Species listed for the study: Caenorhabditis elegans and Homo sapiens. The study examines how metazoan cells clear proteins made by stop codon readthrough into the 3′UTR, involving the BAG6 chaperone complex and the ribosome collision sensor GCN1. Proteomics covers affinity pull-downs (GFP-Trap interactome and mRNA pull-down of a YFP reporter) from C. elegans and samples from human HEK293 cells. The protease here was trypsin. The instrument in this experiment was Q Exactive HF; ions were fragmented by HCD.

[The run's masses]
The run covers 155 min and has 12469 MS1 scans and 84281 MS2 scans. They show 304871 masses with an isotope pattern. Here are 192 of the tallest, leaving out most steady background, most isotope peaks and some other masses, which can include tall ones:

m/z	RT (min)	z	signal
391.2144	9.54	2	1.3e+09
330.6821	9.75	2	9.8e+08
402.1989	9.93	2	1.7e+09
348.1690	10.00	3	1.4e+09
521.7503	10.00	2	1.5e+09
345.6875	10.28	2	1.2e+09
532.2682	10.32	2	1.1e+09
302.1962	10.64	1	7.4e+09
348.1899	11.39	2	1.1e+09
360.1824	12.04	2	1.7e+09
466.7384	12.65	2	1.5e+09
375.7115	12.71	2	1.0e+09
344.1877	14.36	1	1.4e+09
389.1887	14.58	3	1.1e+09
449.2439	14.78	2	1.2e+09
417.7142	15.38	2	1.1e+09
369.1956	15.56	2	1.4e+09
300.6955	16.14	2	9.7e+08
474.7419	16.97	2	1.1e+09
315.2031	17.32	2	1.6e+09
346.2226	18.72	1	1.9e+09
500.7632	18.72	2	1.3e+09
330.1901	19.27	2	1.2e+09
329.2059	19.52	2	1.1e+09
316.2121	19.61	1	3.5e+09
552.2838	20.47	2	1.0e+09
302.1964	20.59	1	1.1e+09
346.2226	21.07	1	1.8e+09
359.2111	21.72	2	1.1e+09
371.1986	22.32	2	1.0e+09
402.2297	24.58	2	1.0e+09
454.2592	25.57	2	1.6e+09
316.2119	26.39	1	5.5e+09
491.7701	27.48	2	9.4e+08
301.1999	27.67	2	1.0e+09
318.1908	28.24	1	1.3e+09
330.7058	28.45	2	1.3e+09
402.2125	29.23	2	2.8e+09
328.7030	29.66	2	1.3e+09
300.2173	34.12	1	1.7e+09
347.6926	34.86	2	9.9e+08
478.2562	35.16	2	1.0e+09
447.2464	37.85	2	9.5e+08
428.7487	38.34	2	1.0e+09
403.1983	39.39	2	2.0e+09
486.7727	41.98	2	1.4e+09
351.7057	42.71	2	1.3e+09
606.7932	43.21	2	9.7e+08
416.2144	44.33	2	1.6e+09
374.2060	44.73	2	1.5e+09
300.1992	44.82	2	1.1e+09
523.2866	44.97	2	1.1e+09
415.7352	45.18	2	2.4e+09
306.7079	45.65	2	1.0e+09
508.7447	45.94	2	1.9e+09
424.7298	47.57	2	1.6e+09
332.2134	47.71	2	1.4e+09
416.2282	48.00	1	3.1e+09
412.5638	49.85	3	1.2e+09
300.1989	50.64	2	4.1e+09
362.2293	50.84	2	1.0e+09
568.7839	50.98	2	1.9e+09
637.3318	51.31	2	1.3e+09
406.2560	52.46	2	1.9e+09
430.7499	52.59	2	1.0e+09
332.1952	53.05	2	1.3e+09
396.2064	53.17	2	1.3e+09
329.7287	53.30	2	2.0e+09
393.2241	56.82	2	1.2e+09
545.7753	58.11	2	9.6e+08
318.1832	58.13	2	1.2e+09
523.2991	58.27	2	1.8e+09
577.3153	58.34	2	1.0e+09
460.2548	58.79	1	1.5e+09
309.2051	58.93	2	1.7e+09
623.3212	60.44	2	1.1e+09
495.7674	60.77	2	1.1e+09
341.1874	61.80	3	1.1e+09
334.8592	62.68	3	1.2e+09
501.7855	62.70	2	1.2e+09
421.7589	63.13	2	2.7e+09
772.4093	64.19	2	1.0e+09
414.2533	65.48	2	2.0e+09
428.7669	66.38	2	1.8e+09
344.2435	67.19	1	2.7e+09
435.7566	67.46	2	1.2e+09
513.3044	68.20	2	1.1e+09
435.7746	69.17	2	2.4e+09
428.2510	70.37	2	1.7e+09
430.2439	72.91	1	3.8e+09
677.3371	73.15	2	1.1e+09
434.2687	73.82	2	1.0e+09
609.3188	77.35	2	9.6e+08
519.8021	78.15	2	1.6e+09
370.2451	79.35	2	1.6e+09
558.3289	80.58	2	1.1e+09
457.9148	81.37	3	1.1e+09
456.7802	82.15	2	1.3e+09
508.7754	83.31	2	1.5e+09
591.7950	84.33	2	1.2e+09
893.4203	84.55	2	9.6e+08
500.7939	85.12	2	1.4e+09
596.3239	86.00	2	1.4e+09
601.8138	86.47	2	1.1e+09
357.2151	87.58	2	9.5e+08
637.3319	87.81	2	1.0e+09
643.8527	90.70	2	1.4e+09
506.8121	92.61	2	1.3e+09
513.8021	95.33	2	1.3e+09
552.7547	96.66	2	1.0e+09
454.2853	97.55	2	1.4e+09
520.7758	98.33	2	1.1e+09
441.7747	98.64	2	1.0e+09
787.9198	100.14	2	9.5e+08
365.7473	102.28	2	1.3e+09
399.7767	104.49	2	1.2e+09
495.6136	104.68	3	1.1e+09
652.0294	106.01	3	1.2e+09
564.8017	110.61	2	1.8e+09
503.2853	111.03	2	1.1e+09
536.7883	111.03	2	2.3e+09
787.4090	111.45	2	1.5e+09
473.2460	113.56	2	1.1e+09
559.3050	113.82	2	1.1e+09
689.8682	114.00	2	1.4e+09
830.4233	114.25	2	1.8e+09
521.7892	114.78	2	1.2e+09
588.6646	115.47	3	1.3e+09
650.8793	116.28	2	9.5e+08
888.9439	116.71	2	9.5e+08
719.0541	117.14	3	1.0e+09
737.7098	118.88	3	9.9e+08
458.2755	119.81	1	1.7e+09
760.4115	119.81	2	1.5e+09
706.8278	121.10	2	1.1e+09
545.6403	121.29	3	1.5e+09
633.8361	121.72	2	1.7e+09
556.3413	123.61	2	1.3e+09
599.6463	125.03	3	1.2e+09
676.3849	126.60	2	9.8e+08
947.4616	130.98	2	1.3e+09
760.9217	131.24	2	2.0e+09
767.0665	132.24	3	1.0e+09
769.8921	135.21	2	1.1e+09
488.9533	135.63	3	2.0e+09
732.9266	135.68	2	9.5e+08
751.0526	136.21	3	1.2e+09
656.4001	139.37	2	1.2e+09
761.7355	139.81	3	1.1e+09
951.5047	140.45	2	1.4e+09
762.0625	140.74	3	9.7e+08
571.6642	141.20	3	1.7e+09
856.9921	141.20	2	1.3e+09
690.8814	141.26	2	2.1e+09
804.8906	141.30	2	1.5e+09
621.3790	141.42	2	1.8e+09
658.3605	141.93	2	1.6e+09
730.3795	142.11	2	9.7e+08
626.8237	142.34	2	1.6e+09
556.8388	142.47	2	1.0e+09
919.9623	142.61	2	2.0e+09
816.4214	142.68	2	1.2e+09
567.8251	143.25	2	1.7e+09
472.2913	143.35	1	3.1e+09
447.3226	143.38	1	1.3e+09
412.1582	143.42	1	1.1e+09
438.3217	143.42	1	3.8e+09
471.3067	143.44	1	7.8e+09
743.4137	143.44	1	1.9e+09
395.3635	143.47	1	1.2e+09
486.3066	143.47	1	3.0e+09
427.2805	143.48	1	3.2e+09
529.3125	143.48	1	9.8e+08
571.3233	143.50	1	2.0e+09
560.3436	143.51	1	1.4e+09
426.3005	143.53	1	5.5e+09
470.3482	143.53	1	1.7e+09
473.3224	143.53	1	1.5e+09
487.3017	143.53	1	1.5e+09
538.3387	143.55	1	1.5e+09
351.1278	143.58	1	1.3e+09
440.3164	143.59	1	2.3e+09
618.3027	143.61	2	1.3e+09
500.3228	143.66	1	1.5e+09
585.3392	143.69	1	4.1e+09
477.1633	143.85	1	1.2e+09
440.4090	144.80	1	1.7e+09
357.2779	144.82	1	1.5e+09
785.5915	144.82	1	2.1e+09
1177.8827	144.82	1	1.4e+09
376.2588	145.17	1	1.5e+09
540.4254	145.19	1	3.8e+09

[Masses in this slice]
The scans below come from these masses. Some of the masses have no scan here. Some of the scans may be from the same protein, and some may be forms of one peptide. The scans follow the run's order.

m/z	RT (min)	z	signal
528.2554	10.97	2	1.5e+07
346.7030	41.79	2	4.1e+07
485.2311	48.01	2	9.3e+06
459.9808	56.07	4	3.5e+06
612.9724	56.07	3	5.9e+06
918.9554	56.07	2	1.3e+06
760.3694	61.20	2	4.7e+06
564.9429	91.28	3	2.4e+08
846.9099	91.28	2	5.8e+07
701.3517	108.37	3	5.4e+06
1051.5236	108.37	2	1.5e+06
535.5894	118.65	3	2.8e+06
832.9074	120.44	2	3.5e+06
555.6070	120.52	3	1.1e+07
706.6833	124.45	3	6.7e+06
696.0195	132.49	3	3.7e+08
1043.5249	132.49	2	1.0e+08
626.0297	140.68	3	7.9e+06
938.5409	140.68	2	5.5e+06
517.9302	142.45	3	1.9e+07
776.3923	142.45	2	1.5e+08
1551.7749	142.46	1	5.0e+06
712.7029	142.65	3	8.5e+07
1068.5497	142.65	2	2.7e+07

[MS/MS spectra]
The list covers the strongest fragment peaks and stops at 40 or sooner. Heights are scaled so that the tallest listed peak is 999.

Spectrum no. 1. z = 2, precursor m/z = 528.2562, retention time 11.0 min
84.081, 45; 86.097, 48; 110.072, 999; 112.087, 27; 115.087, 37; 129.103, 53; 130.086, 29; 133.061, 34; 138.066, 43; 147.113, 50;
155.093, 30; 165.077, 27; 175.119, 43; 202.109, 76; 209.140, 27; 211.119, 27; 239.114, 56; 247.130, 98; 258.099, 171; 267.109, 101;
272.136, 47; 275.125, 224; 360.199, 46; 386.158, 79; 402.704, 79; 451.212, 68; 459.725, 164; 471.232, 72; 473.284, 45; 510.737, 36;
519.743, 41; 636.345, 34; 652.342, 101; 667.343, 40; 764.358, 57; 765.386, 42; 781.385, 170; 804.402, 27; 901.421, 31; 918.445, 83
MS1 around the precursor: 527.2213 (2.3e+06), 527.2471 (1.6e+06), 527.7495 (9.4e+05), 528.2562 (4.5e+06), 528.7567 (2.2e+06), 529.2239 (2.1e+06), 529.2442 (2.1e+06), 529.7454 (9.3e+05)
Candidate peptides: none found

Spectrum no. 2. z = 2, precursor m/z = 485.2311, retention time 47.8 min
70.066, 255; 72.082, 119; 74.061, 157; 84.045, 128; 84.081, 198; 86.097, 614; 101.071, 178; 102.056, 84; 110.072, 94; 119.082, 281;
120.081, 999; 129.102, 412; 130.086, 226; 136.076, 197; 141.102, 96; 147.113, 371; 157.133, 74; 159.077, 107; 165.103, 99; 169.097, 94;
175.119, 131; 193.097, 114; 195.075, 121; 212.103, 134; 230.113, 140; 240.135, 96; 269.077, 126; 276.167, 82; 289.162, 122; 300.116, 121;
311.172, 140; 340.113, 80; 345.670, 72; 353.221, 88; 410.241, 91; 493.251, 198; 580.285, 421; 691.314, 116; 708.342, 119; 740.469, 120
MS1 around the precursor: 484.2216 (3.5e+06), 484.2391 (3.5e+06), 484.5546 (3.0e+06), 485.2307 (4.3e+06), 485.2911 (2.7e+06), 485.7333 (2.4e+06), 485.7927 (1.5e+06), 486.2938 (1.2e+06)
Candidate peptides:
1) GGFQSGFGGR	0.99
Source protein: Small ribosomal subunit protein uS5 (rps-2, P51403)
Labelled peaks: 84.045 (imm. Q-NH3), 101.071 (imm. Q), 120.081 (imm. F), 175.119 (y1), 289.162 (y3), 345.670 (y7-H2O 2+), 493.251 (y5), 580.285 (y6), 691.314 (y7-NH3), 708.342 (y7)

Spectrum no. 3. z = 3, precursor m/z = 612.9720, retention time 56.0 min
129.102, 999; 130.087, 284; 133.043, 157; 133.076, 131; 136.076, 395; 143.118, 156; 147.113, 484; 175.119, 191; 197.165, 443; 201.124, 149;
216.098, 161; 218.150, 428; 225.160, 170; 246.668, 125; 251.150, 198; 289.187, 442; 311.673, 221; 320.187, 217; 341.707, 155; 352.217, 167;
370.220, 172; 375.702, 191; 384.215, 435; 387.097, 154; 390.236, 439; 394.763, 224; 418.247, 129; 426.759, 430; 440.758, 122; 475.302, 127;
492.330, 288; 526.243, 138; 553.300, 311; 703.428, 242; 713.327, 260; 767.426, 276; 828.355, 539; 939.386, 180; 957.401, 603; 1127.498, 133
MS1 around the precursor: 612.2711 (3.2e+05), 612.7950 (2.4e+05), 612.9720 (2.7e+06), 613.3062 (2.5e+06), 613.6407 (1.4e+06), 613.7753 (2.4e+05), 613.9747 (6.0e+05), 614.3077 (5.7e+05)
Candidate peptides:
1) KLLHM[Oxidation]AGIEDC[Carbamidomethyl]YTAAK	0.99
Source protein: Small ribosomal subunit protein uS5 (rps-2, P51403)
Labelled peaks: 129.102 (y1-H2O), 130.087 (y1-NH3), 133.043 (imm. C(cam)), 136.076 (imm. Y), 147.113 (y1), 201.124 (y2-NH3), 218.150 (y2), 225.160 (b2-NH3), 246.668 (b4 2+), 251.150 (internal LH), 289.187 (y3), 311.673 (b5-NH3 2+), 320.187 (b5 2+), 375.702 (b7-NH3 2+), 384.215 (b7 2+), 390.236 (y4), 440.758 (b8 2+), 475.302 (b4-NH3), 492.330 (b4), 553.300 (y5), 703.428 (b7-CH4SO), 713.327 (y6), 767.426 (b7), 828.355 (y7), 939.386 (y8-H2O), 957.401 (y8), 1127.498 (y10)

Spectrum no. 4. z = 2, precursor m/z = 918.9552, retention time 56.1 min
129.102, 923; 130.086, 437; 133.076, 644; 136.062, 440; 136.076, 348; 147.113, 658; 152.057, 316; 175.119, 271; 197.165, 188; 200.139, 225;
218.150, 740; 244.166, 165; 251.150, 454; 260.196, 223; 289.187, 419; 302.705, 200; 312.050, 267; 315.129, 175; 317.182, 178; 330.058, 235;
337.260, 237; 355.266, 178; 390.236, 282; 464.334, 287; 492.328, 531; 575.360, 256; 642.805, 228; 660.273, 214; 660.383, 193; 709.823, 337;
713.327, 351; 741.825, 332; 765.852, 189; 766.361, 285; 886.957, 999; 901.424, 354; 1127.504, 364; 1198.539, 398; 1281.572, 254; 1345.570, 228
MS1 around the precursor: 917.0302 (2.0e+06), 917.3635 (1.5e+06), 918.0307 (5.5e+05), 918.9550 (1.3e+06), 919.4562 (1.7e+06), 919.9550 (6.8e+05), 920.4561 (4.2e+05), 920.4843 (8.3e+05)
Same neutral mass as scan 3, in a different charge state and at about the same time. Recurring here: scan 3's b4, y1, y2, y3, y4, y6 and y10.
Candidate peptides:
1) KLLHM[Oxidation]AGIEDC[Carbamidomethyl]YTAAK	0.99
Source protein: Small ribosomal subunit protein uS5 (rps-2, P51403)
Labelled peaks: 129.102 (y1-H2O), 130.086 (y1-NH3), 136.076 (imm. Y), 147.113 (y1), 200.139 (y2-H2O), 218.150 (y2), 251.150 (internal LH), 289.187 (y3), 337.260 (b3-H2O), 355.266 (b3), 390.236 (y4), 464.334 (a4), 492.328 (b4), 642.805 (b11 2+), 709.823 (y13-CH4SO 2+), 713.327 (y6), 741.825 (y13 2+), 765.852 (b13-H2O 2+), 766.361 (b13-H2O 2+ iso1), 886.957 (parent-CH4SO 2+), 1127.504 (y10), 1198.539 (y11), 1281.572 (y12-CH4SO), 1345.570 (y12)

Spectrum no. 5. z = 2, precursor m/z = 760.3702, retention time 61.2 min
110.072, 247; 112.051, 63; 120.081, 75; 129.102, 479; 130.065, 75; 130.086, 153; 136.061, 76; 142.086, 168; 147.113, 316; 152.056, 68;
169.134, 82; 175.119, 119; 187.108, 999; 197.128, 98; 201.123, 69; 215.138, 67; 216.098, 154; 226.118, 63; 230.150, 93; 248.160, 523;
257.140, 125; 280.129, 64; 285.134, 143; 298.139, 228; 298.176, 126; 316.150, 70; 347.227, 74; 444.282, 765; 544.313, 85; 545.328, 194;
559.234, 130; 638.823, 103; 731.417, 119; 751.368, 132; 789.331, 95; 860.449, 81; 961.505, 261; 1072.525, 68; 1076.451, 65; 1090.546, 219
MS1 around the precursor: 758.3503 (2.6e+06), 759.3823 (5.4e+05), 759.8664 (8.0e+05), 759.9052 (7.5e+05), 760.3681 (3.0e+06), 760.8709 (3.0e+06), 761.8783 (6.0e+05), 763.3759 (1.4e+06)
Candidate peptides:
1) GGEK[Carboxymethyl]ETEWTPVTK	0.75
Source protein: Small ribosomal subunit protein uS5 (rps-2, P51403), if the peptide is right
Labelled peaks: 129.102 (y1-H2O), 130.086 (y1-NH3), 147.113 (y1), 169.134 (internal PV-CO), 197.128 (internal PV), 201.123 (internal VT), 216.098 (a3), 230.150 (y2-H2O), 248.160 (y2), 298.139 (internal EK[Carboxymethyl]-H2O), 298.176 (internal TPV), 316.150 (internal EK[Carboxymethyl]), 347.227 (y3), 444.282 (y4), 545.328 (y5), 559.234 (b5), 638.823 (y10 2+), 731.417 (y6), 751.368 (parent-H2O 2+), 789.331 (b7), 860.449 (y7), 961.505 (y8), 1072.525 (y9-H2O), 1076.451 (b9), 1090.546 (y9)

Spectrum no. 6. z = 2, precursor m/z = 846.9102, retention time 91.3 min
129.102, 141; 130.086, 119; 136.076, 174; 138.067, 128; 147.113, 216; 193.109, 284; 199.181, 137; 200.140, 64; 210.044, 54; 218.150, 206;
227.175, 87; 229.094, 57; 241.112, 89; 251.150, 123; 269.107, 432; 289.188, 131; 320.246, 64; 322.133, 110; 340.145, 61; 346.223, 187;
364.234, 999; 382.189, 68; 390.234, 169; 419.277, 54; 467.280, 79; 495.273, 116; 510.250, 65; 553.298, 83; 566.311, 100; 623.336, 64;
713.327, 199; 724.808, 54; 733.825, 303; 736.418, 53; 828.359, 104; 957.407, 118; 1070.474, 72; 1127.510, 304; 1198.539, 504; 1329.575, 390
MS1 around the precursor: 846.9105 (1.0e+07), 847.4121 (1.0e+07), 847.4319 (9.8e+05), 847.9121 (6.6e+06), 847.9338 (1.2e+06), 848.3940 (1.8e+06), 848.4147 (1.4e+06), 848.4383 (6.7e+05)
Compared with scan 3, the neutral mass is about 144.09 Da lighter. Shared peaks include that scan's y2, y3, y4, y5, y6, y7, y8 and y10. Moved by the same mass: scan 3's b7 to 623.336 (b6 here).
Candidate peptides:
1) LLHMAGIEDC[Carbamidomethyl]YTAAK	0.99
Source protein: Small ribosomal subunit protein uS5 (rps-2, P51403)
Labelled peaks: 129.102 (y1-H2O), 130.086 (y1-NH3), 136.076 (imm. Y), 147.113 (y1), 199.181 (a2), 200.140 (y2-H2O), 218.150 (y2), 227.175 (b2), 241.112 (internal HM-CO), 251.150 (internal LH), 269.107 (internal HM), 289.188 (y3), 340.145 (internal HMA), 346.223 (b3-H2O), 364.234 (b3), 382.189 (internal LHM), 390.234 (y4), 467.280 (a4), 495.273 (b4), 553.298 (y5), 566.311 (b5), 623.336 (b6), 713.327 (y6), 733.825 (y13 2+), 736.418 (b7), 828.359 (y7), 957.407 (y8), 1070.474 (y9), 1127.510 (y10), 1198.539 (y11), 1329.575 (y12)

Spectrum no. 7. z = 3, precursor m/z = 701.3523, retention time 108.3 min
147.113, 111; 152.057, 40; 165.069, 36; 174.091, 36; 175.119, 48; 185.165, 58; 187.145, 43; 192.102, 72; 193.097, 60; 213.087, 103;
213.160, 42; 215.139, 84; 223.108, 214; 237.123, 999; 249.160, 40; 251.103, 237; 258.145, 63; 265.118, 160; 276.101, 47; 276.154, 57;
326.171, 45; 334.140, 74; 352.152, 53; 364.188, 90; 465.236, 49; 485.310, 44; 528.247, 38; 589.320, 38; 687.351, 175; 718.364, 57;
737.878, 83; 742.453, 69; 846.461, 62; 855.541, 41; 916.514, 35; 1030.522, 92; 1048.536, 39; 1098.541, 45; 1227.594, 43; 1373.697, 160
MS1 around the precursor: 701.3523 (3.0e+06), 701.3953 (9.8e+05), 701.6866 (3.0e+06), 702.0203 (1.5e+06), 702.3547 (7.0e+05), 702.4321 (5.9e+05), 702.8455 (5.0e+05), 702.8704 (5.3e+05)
Candidate peptides:
1) TYSYLTPDLW[Oxidation]KEEALEK	0.90
Source protein: Small ribosomal subunit protein uS5 (rps-2, P51403)
Labelled peaks: 147.113 (y1), 187.145 (internal LT-CO), 213.087 (internal PD), 215.139 (internal LT), 223.108 (internal YS-CO), 237.123 (a2), 251.103 (internal YS), 258.145 (y2-H2O), 265.118 (b2), 276.154 (y2), 326.171 (internal PDL), 334.140 (b3-H2O), 352.152 (b3), 364.188 (internal SYL), 465.236 (internal SYLT), 528.247 (internal PDLW[Oxidation]), 589.320 (y5), 687.351 (y11 2+), 718.364 (y6), 737.878 (y12 2+), 846.461 (y7), 1030.522 (y8-H2O), 1048.536 (y8), 1373.697 (y11)

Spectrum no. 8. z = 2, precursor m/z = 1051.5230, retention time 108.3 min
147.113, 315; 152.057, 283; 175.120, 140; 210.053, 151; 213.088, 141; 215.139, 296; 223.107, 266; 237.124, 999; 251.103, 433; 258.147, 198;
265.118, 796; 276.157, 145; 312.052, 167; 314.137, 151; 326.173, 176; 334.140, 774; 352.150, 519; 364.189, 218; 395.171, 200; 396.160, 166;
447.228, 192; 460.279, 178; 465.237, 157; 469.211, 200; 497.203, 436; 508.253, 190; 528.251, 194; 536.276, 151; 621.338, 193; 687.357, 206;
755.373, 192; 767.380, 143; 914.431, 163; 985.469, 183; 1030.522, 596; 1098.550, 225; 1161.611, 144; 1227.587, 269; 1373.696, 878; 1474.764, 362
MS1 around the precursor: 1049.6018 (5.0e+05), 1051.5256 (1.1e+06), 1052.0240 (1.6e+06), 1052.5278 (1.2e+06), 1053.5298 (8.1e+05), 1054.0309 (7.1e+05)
The same neutral mass as scan 7, in a different charge state and at about the same time. The peaks in common include that scan's b2, b3, y1, y2, y11 and y11 2+.
Candidate peptides:
1) TYSYLTPDLW[Oxidation]KEEALEK	0.70
Source protein: Small ribosomal subunit protein uS5 (rps-2, P51403), if the peptide is right
Labelled peaks: 147.113 (y1), 213.088 (internal PD), 215.139 (internal LT), 223.107 (internal YS-CO), 237.124 (a2), 251.103 (internal YS), 258.147 (y2-H2O), 265.118 (b2), 276.157 (y2), 314.137 (internal TPD), 326.173 (internal PDL), 334.140 (b3-H2O), 352.150 (b3), 364.189 (internal SYL), 460.279 (y4), 465.237 (internal SYLT), 497.203 (b4-H2O), 687.357 (y11 2+), 1030.522 (y8-H2O), 1161.611 (y9), 1373.696 (y11), 1474.764 (y12)

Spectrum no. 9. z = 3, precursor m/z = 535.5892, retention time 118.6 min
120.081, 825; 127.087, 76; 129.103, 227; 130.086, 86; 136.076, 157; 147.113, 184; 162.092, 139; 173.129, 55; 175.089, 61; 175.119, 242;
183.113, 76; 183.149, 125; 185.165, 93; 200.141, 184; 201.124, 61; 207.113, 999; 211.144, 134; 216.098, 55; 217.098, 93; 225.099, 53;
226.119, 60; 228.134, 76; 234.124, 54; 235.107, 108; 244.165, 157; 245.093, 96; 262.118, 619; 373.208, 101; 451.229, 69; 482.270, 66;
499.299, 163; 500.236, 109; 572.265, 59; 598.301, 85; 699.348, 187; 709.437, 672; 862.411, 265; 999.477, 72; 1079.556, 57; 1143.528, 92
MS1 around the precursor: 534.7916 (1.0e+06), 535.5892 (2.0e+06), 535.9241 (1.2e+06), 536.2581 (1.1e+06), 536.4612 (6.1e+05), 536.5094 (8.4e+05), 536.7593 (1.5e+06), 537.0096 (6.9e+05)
Candidate peptides:
1) SFNLGSHYTFFER	0.99
Source protein: Protein patched homolog 1 (ptc-1, Q09614)
Labelled peaks: 120.081 (imm. F), 136.076 (imm. Y), 175.119 (y1), 200.141 (internal NL-CO), 207.113 (a2), 217.098 (b2-H2O), 225.099 (internal SH), 226.119 (y3 2+), 228.134 (internal NL), 234.124 (internal FN-CO), 235.107 (b2), 262.118 (internal FN), 451.229 (y3), 500.236 (y7 2+), 572.265 (y9 2+), 598.301 (y4), 699.348 (y5), 862.411 (y6), 999.477 (y7), 1143.528 (y9)

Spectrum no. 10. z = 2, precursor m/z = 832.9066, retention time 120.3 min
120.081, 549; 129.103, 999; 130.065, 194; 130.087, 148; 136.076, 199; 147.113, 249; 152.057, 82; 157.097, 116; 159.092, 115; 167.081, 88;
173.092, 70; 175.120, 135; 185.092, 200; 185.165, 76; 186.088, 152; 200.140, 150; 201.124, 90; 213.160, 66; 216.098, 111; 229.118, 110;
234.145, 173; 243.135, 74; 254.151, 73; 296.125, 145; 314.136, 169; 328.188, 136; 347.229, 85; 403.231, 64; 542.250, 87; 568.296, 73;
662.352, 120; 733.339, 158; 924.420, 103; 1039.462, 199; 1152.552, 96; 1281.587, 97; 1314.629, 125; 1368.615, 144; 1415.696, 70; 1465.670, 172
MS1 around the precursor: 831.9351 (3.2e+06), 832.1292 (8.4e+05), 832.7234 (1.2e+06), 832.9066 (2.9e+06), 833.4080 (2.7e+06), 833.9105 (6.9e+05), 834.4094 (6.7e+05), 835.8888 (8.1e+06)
Candidate peptides:
1) AKPSEIDMMWELSK	0.99
Source protein: NADH dehydrogenase [ubiquinone] flavoprotein 1, mitochondrial (nuo-1, Q17880)
Labelled peaks: 129.103 (y1-H2O), 130.087 (y1-NH3), 147.113 (y1), 159.092 (imm. W), 200.140 (b2), 234.145 (y2), 296.125 (internal PSE-H2O), 314.136 (internal PSE), 347.229 (y3), 542.250 (internal PSEID), 662.352 (y5), 733.339 (y12 2+), 1039.462 (y8), 1152.552 (y9), 1281.587 (y10), 1368.615 (y11), 1465.670 (y12)

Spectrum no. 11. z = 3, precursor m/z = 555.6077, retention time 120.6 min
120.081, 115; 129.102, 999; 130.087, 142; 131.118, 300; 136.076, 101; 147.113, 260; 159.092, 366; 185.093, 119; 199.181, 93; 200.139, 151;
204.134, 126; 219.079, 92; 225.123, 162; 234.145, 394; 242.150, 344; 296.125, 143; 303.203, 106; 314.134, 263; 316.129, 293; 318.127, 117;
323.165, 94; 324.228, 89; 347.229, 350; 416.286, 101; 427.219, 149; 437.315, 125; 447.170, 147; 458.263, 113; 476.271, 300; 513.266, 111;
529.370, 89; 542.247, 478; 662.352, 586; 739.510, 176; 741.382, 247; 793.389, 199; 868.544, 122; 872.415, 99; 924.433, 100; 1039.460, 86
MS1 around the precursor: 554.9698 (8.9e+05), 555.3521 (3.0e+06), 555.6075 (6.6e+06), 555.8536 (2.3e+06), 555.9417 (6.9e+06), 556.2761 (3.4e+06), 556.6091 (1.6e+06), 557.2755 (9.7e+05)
The same neutral mass as scan 10, in a different charge state and at about the same time. Shared peaks include scan 10's b2, y1, y2, y3, y5 and y8.
Candidate peptides:
1) AKPSEIDMMWELSK	0.99
Source protein: NADH dehydrogenase [ubiquinone] flavoprotein 1, mitochondrial (nuo-1, Q17880)
Labelled peaks: 129.102 (y1-H2O), 130.087 (y1-NH3), 147.113 (y1), 159.092 (imm. W), 185.093 (internal PS), 200.139 (b2), 234.145 (y2), 296.125 (internal PSE-H2O), 314.134 (internal PSE), 316.129 (internal WE), 318.127 (internal MW), 323.165 (y5-NH3 2+), 347.229 (y3), 427.219 (internal PSEI), 447.170 (internal MWE), 458.263 (y4-H2O), 476.271 (y4), 513.266 (b5), 542.247 (internal PSEID), 662.352 (y5), 741.382 (b7), 793.389 (y6), 872.415 (b8), 924.433 (y7), 1039.460 (y8)
Probable co-eluting peptide: LQEPLLLVGK/2 at m/z 555.35, with 204.134 (y2), 242.150 (b2), 303.203 (y3), 416.286 (y4), 529.370 (y5), 739.510 (y7)

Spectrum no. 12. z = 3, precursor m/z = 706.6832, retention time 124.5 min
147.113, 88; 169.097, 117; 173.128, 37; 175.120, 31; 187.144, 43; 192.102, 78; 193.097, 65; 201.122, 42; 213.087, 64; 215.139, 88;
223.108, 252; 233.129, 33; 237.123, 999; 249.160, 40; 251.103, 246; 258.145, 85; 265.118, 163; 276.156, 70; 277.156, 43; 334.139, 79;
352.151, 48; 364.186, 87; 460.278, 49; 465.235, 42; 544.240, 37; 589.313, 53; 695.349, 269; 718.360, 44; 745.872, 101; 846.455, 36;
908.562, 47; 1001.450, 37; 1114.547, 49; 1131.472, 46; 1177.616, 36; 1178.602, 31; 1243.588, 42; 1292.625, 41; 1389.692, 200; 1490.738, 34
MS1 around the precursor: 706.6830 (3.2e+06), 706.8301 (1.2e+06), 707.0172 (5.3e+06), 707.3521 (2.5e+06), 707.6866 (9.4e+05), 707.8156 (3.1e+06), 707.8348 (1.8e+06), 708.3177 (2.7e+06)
Against scan 7, the neutral mass is about 15.99 Da heavier. The peaks in common include scan 7's b2, b3, y1, y2, y5, y6 and y7. Moved by the same mass, divided by the ion's charge: that scan's y11 to 1389.692, y11 2+ to 695.349, y12 2+ to 745.872.
Candidate peptides:
1) TYSYLTPDLW[Dioxidation]KEEALEK	0.85
Source protein: Small ribosomal subunit protein uS5 (rps-2, P51403)
Labelled peaks: 147.113 (y1), 187.144 (internal LT-CO), 213.087 (internal PD), 215.139 (internal LT), 223.108 (internal YS-CO), 237.123 (a2), 249.160 (internal YL-CO), 251.103 (internal YS), 258.145 (y2-H2O), 265.118 (b2), 276.156 (y2), 277.156 (internal YL), 334.139 (b3-H2O), 352.151 (b3), 364.186 (internal SYL), 460.278 (y4), 465.235 (internal SYLT), 544.240 (internal PDLW[Dioxidation]), 589.313 (y5), 695.349 (y11 2+), 718.360 (y6), 745.872 (y12 2+), 846.455 (y7), 1177.616 (y9), 1292.625 (y10), 1389.692 (y11), 1490.738 (y12)

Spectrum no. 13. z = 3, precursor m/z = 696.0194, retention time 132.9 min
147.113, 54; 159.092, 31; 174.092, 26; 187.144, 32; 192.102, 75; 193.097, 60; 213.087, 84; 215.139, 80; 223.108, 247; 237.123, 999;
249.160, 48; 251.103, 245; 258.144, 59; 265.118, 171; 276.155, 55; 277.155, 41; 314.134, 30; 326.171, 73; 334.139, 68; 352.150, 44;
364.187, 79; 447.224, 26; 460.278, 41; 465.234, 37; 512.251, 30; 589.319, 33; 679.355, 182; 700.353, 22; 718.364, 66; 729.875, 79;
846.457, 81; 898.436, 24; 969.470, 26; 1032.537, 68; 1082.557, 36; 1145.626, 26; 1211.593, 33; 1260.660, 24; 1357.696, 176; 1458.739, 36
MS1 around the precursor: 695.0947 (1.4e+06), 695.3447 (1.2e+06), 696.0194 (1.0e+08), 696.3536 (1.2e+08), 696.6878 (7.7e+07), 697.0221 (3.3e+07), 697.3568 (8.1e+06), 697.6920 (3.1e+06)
Against scan 7, the neutral mass is about 16.00 Da lighter. Recurring here: that scan's b2, b3, y1, y2, y5, y6 and y7. Shifted by that mass, divided by the ion's charge: that scan's y8 to 1032.537, y11 to 1357.696, y11 2+ to 679.355, y12 2+ to 729.875.
Candidate peptides:
1) TYSYLTPDLWKEEALEK	0.95
Source protein: Small ribosomal subunit protein uS5 (rps-2, P51403)
Labelled peaks: 147.113 (y1), 159.092 (imm. W), 187.144 (internal LT-CO), 213.087 (internal PD), 215.139 (internal LT), 223.108 (internal YS-CO), 237.123 (a2), 249.160 (internal YL-CO), 251.103 (internal YS), 258.144 (y2-H2O), 265.118 (b2), 276.155 (y2), 277.155 (internal YL), 314.134 (internal TPD), 326.171 (internal PDL), 334.139 (b3-H2O), 352.150 (b3), 364.187 (internal SYL), 460.278 (y4), 465.234 (internal SYLT), 512.251 (internal PDLW), 589.319 (y5), 679.355 (y11 2+), 700.353 (y6-H2O), 718.364 (y6), 729.875 (y12 2+), 846.457 (y7), 1032.537 (y8), 1145.626 (y9), 1357.696 (y11), 1458.739 (y12)

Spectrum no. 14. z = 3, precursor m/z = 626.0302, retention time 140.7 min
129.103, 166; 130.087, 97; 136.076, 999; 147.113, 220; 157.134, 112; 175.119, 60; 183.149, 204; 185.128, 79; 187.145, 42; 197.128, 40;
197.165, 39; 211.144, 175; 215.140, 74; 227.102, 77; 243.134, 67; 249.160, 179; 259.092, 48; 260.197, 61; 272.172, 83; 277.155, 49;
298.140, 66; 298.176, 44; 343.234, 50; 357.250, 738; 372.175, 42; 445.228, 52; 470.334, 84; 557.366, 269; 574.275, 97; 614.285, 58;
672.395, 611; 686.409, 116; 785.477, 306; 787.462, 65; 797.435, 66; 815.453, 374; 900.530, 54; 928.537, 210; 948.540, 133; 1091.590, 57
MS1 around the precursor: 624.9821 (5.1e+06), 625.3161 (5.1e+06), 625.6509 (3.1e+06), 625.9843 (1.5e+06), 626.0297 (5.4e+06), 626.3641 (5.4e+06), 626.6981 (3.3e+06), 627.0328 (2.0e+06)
Candidate peptides:
1) KITTLEEIYLN[Deamidated]SLPIK	0.98
Source protein: Small ribosomal subunit protein uS5 (rps-2, P51403)
Labelled peaks: 129.103 (y1-H2O), 130.087 (y1-NH3), 136.076 (imm. Y), 147.113 (y1), 183.149 (internal LP-CO), 187.145 (internal IT-CO), 197.128 (internal IT-H2O), 211.144 (internal LP), 215.140 (internal IT), 243.134 (internal LE), 249.160 (internal IY-CO), 259.092 (internal EE), 260.197 (y2), 277.155 (internal IY), 298.176 (internal SLP), 343.234 (b3), 357.250 (y3), 372.175 (internal LEE), 445.228 (internal TTLE), 470.334 (y4), 557.366 (b5), 672.395 (y6), 686.409 (b6), 785.477 (y7), 787.462 (a7), 797.435 (b7-H2O), 815.453 (b7), 928.537 (b8), 948.540 (y8), 1091.590 (b9)

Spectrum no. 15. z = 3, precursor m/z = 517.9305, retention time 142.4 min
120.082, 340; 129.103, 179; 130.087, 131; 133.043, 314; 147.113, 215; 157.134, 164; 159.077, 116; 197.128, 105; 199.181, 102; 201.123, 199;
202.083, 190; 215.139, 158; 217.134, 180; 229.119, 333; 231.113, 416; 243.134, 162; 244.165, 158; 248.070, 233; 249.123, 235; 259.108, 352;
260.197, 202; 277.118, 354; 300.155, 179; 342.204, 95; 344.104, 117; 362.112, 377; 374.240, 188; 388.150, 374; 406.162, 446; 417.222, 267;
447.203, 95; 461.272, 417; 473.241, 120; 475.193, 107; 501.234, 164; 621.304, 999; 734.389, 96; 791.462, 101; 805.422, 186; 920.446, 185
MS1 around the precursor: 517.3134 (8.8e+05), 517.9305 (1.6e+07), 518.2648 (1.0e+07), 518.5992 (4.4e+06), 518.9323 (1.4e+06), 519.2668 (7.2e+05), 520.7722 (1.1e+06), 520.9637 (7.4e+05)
Candidate peptides:
1) EFEIIDALC[Carbamidomethyl]SNLK	0.99
Source protein: Small ribosomal subunit protein uS5 (rps-2, P51403)
Labelled peaks: 120.082 (imm. F), 129.103 (y1-H2O), 130.087 (y1-NH3), 133.043 (imm. C(cam)), 147.113 (y1), 201.123 (internal ID-CO), 202.083 (internal SN), 215.139 (internal EI-CO), 229.119 (internal ID), 243.134 (internal EI), 248.070 (internal C[Carbamidomethyl]S), 249.123 (a2), 259.108 (b2-H2O), 260.197 (y2), 277.118 (b2), 300.155 (internal IDA), 342.204 (internal IID), 344.104 (internal C[Carbamidomethyl]SN-H2O), 362.112 (internal C[Carbamidomethyl]SN), 374.240 (y3), 388.150 (b3-H2O), 406.162 (b3), 461.272 (y4), 501.234 (b4-H2O), 621.304 (y5), 734.389 (y6), 805.422 (y7), 920.446 (y8)

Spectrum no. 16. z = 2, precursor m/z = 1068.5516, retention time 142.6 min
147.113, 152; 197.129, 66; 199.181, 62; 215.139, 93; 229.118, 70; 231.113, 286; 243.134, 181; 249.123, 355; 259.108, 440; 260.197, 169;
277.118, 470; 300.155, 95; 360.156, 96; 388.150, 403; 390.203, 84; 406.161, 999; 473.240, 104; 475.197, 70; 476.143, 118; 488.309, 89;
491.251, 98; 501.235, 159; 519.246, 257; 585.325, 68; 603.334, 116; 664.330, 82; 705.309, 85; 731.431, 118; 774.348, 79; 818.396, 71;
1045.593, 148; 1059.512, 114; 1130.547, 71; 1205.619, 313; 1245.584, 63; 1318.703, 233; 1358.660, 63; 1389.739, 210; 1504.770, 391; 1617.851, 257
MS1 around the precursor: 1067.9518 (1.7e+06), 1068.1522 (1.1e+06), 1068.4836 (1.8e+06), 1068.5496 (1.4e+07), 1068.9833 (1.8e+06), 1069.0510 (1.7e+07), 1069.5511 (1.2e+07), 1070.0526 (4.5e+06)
Relative to scan 15, the neutral mass is about 584.32 Da heavier. Shared peaks include scan 15's b2, b3, y1 and y2. Moved by the same mass: scan 15's y4 to 1045.593 (y9 here), y5 to 1205.619 (y10 here), y6 to 1318.703 (y11 here), y7 to 1389.739 (y12 here), y8 to 1504.770 (y13 here).
Candidate peptides:
1) EFEIIDALC[Carbamidomethyl]SNLKDEVLK	0.99
Source protein: Small ribosomal subunit protein uS5 (rps-2, P51403)
Labelled peaks: 147.113 (y1), 215.139 (internal EI-CO), 229.118 (internal ID), 243.134 (internal EI), 249.123 (a2), 259.108 (b2-H2O), 260.197 (y2), 277.118 (b2), 300.155 (internal IDA), 388.150 (b3-H2O), 390.203 (internal FEI), 406.161 (b3), 475.197 (internal LC[Carbamidomethyl]SN), 488.309 (y4), 491.251 (a4), 501.235 (b4-H2O), 519.246 (b4), 585.325 (y5-H2O), 603.334 (y5), 731.431 (y6), 818.396 (b7), 1045.593 (y9), 1205.619 (y10), 1318.703 (y11), 1389.739 (y12), 1504.770 (y13), 1617.851 (y14)

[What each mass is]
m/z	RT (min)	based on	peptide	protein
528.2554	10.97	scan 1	unknown	-
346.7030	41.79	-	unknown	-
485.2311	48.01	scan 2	GGFQSGFGGR	rps-2
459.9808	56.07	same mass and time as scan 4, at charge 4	KLLHM[Oxidation]AGIEDC[Carbamidomethyl]YTAAK	rps-2
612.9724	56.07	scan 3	KLLHM[Oxidation]AGIEDC[Carbamidomethyl]YTAAK	rps-2
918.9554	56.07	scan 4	KLLHM[Oxidation]AGIEDC[Carbamidomethyl]YTAAK	rps-2
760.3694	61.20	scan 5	GGEK[Carboxymethyl]ETEWTPVTK (uncertain)	rps-2, if the peptide is right
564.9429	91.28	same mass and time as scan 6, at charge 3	LLHMAGIEDC[Carbamidomethyl]YTAAK	rps-2
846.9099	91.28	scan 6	LLHMAGIEDC[Carbamidomethyl]YTAAK	rps-2
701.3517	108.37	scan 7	TYSYLTPDLW[Oxidation]KEEALEK	rps-2
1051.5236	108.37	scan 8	TYSYLTPDLW[Oxidation]KEEALEK (uncertain)	rps-2, if the peptide is right
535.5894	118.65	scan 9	SFNLGSHYTFFER	ptc-1
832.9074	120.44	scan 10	AKPSEIDMMWELSK	nuo-1
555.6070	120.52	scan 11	AKPSEIDMMWELSK	nuo-1
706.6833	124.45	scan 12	TYSYLTPDLW[Dioxidation]KEEALEK	rps-2
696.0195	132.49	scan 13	TYSYLTPDLWKEEALEK	rps-2
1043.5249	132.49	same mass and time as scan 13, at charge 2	TYSYLTPDLWKEEALEK	rps-2
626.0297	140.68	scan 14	KITTLEEIYLN[Deamidated]SLPIK	rps-2
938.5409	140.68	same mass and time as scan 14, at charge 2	KITTLEEIYLN[Deamidated]SLPIK	rps-2
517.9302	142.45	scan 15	EFEIIDALC[Carbamidomethyl]SNLK	rps-2
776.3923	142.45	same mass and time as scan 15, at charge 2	EFEIIDALC[Carbamidomethyl]SNLK	rps-2
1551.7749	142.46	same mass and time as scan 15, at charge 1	EFEIIDALC[Carbamidomethyl]SNLK	rps-2
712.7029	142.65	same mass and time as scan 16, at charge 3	EFEIIDALC[Carbamidomethyl]SNLKDEVLK	rps-2
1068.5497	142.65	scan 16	EFEIIDALC[Carbamidomethyl]SNLKDEVLK	rps-2

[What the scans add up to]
- Scans 2, 3, 4, 6, 7, 12, 13, 14, 15 and 16: 7 peptides of Small ribosomal subunit protein uS5 (rps-2, P51403). These scans cover residues 5-14, 71-104, 208-223 and 243-259 of its 272 residues. Scans 5 and 8 may belong here too.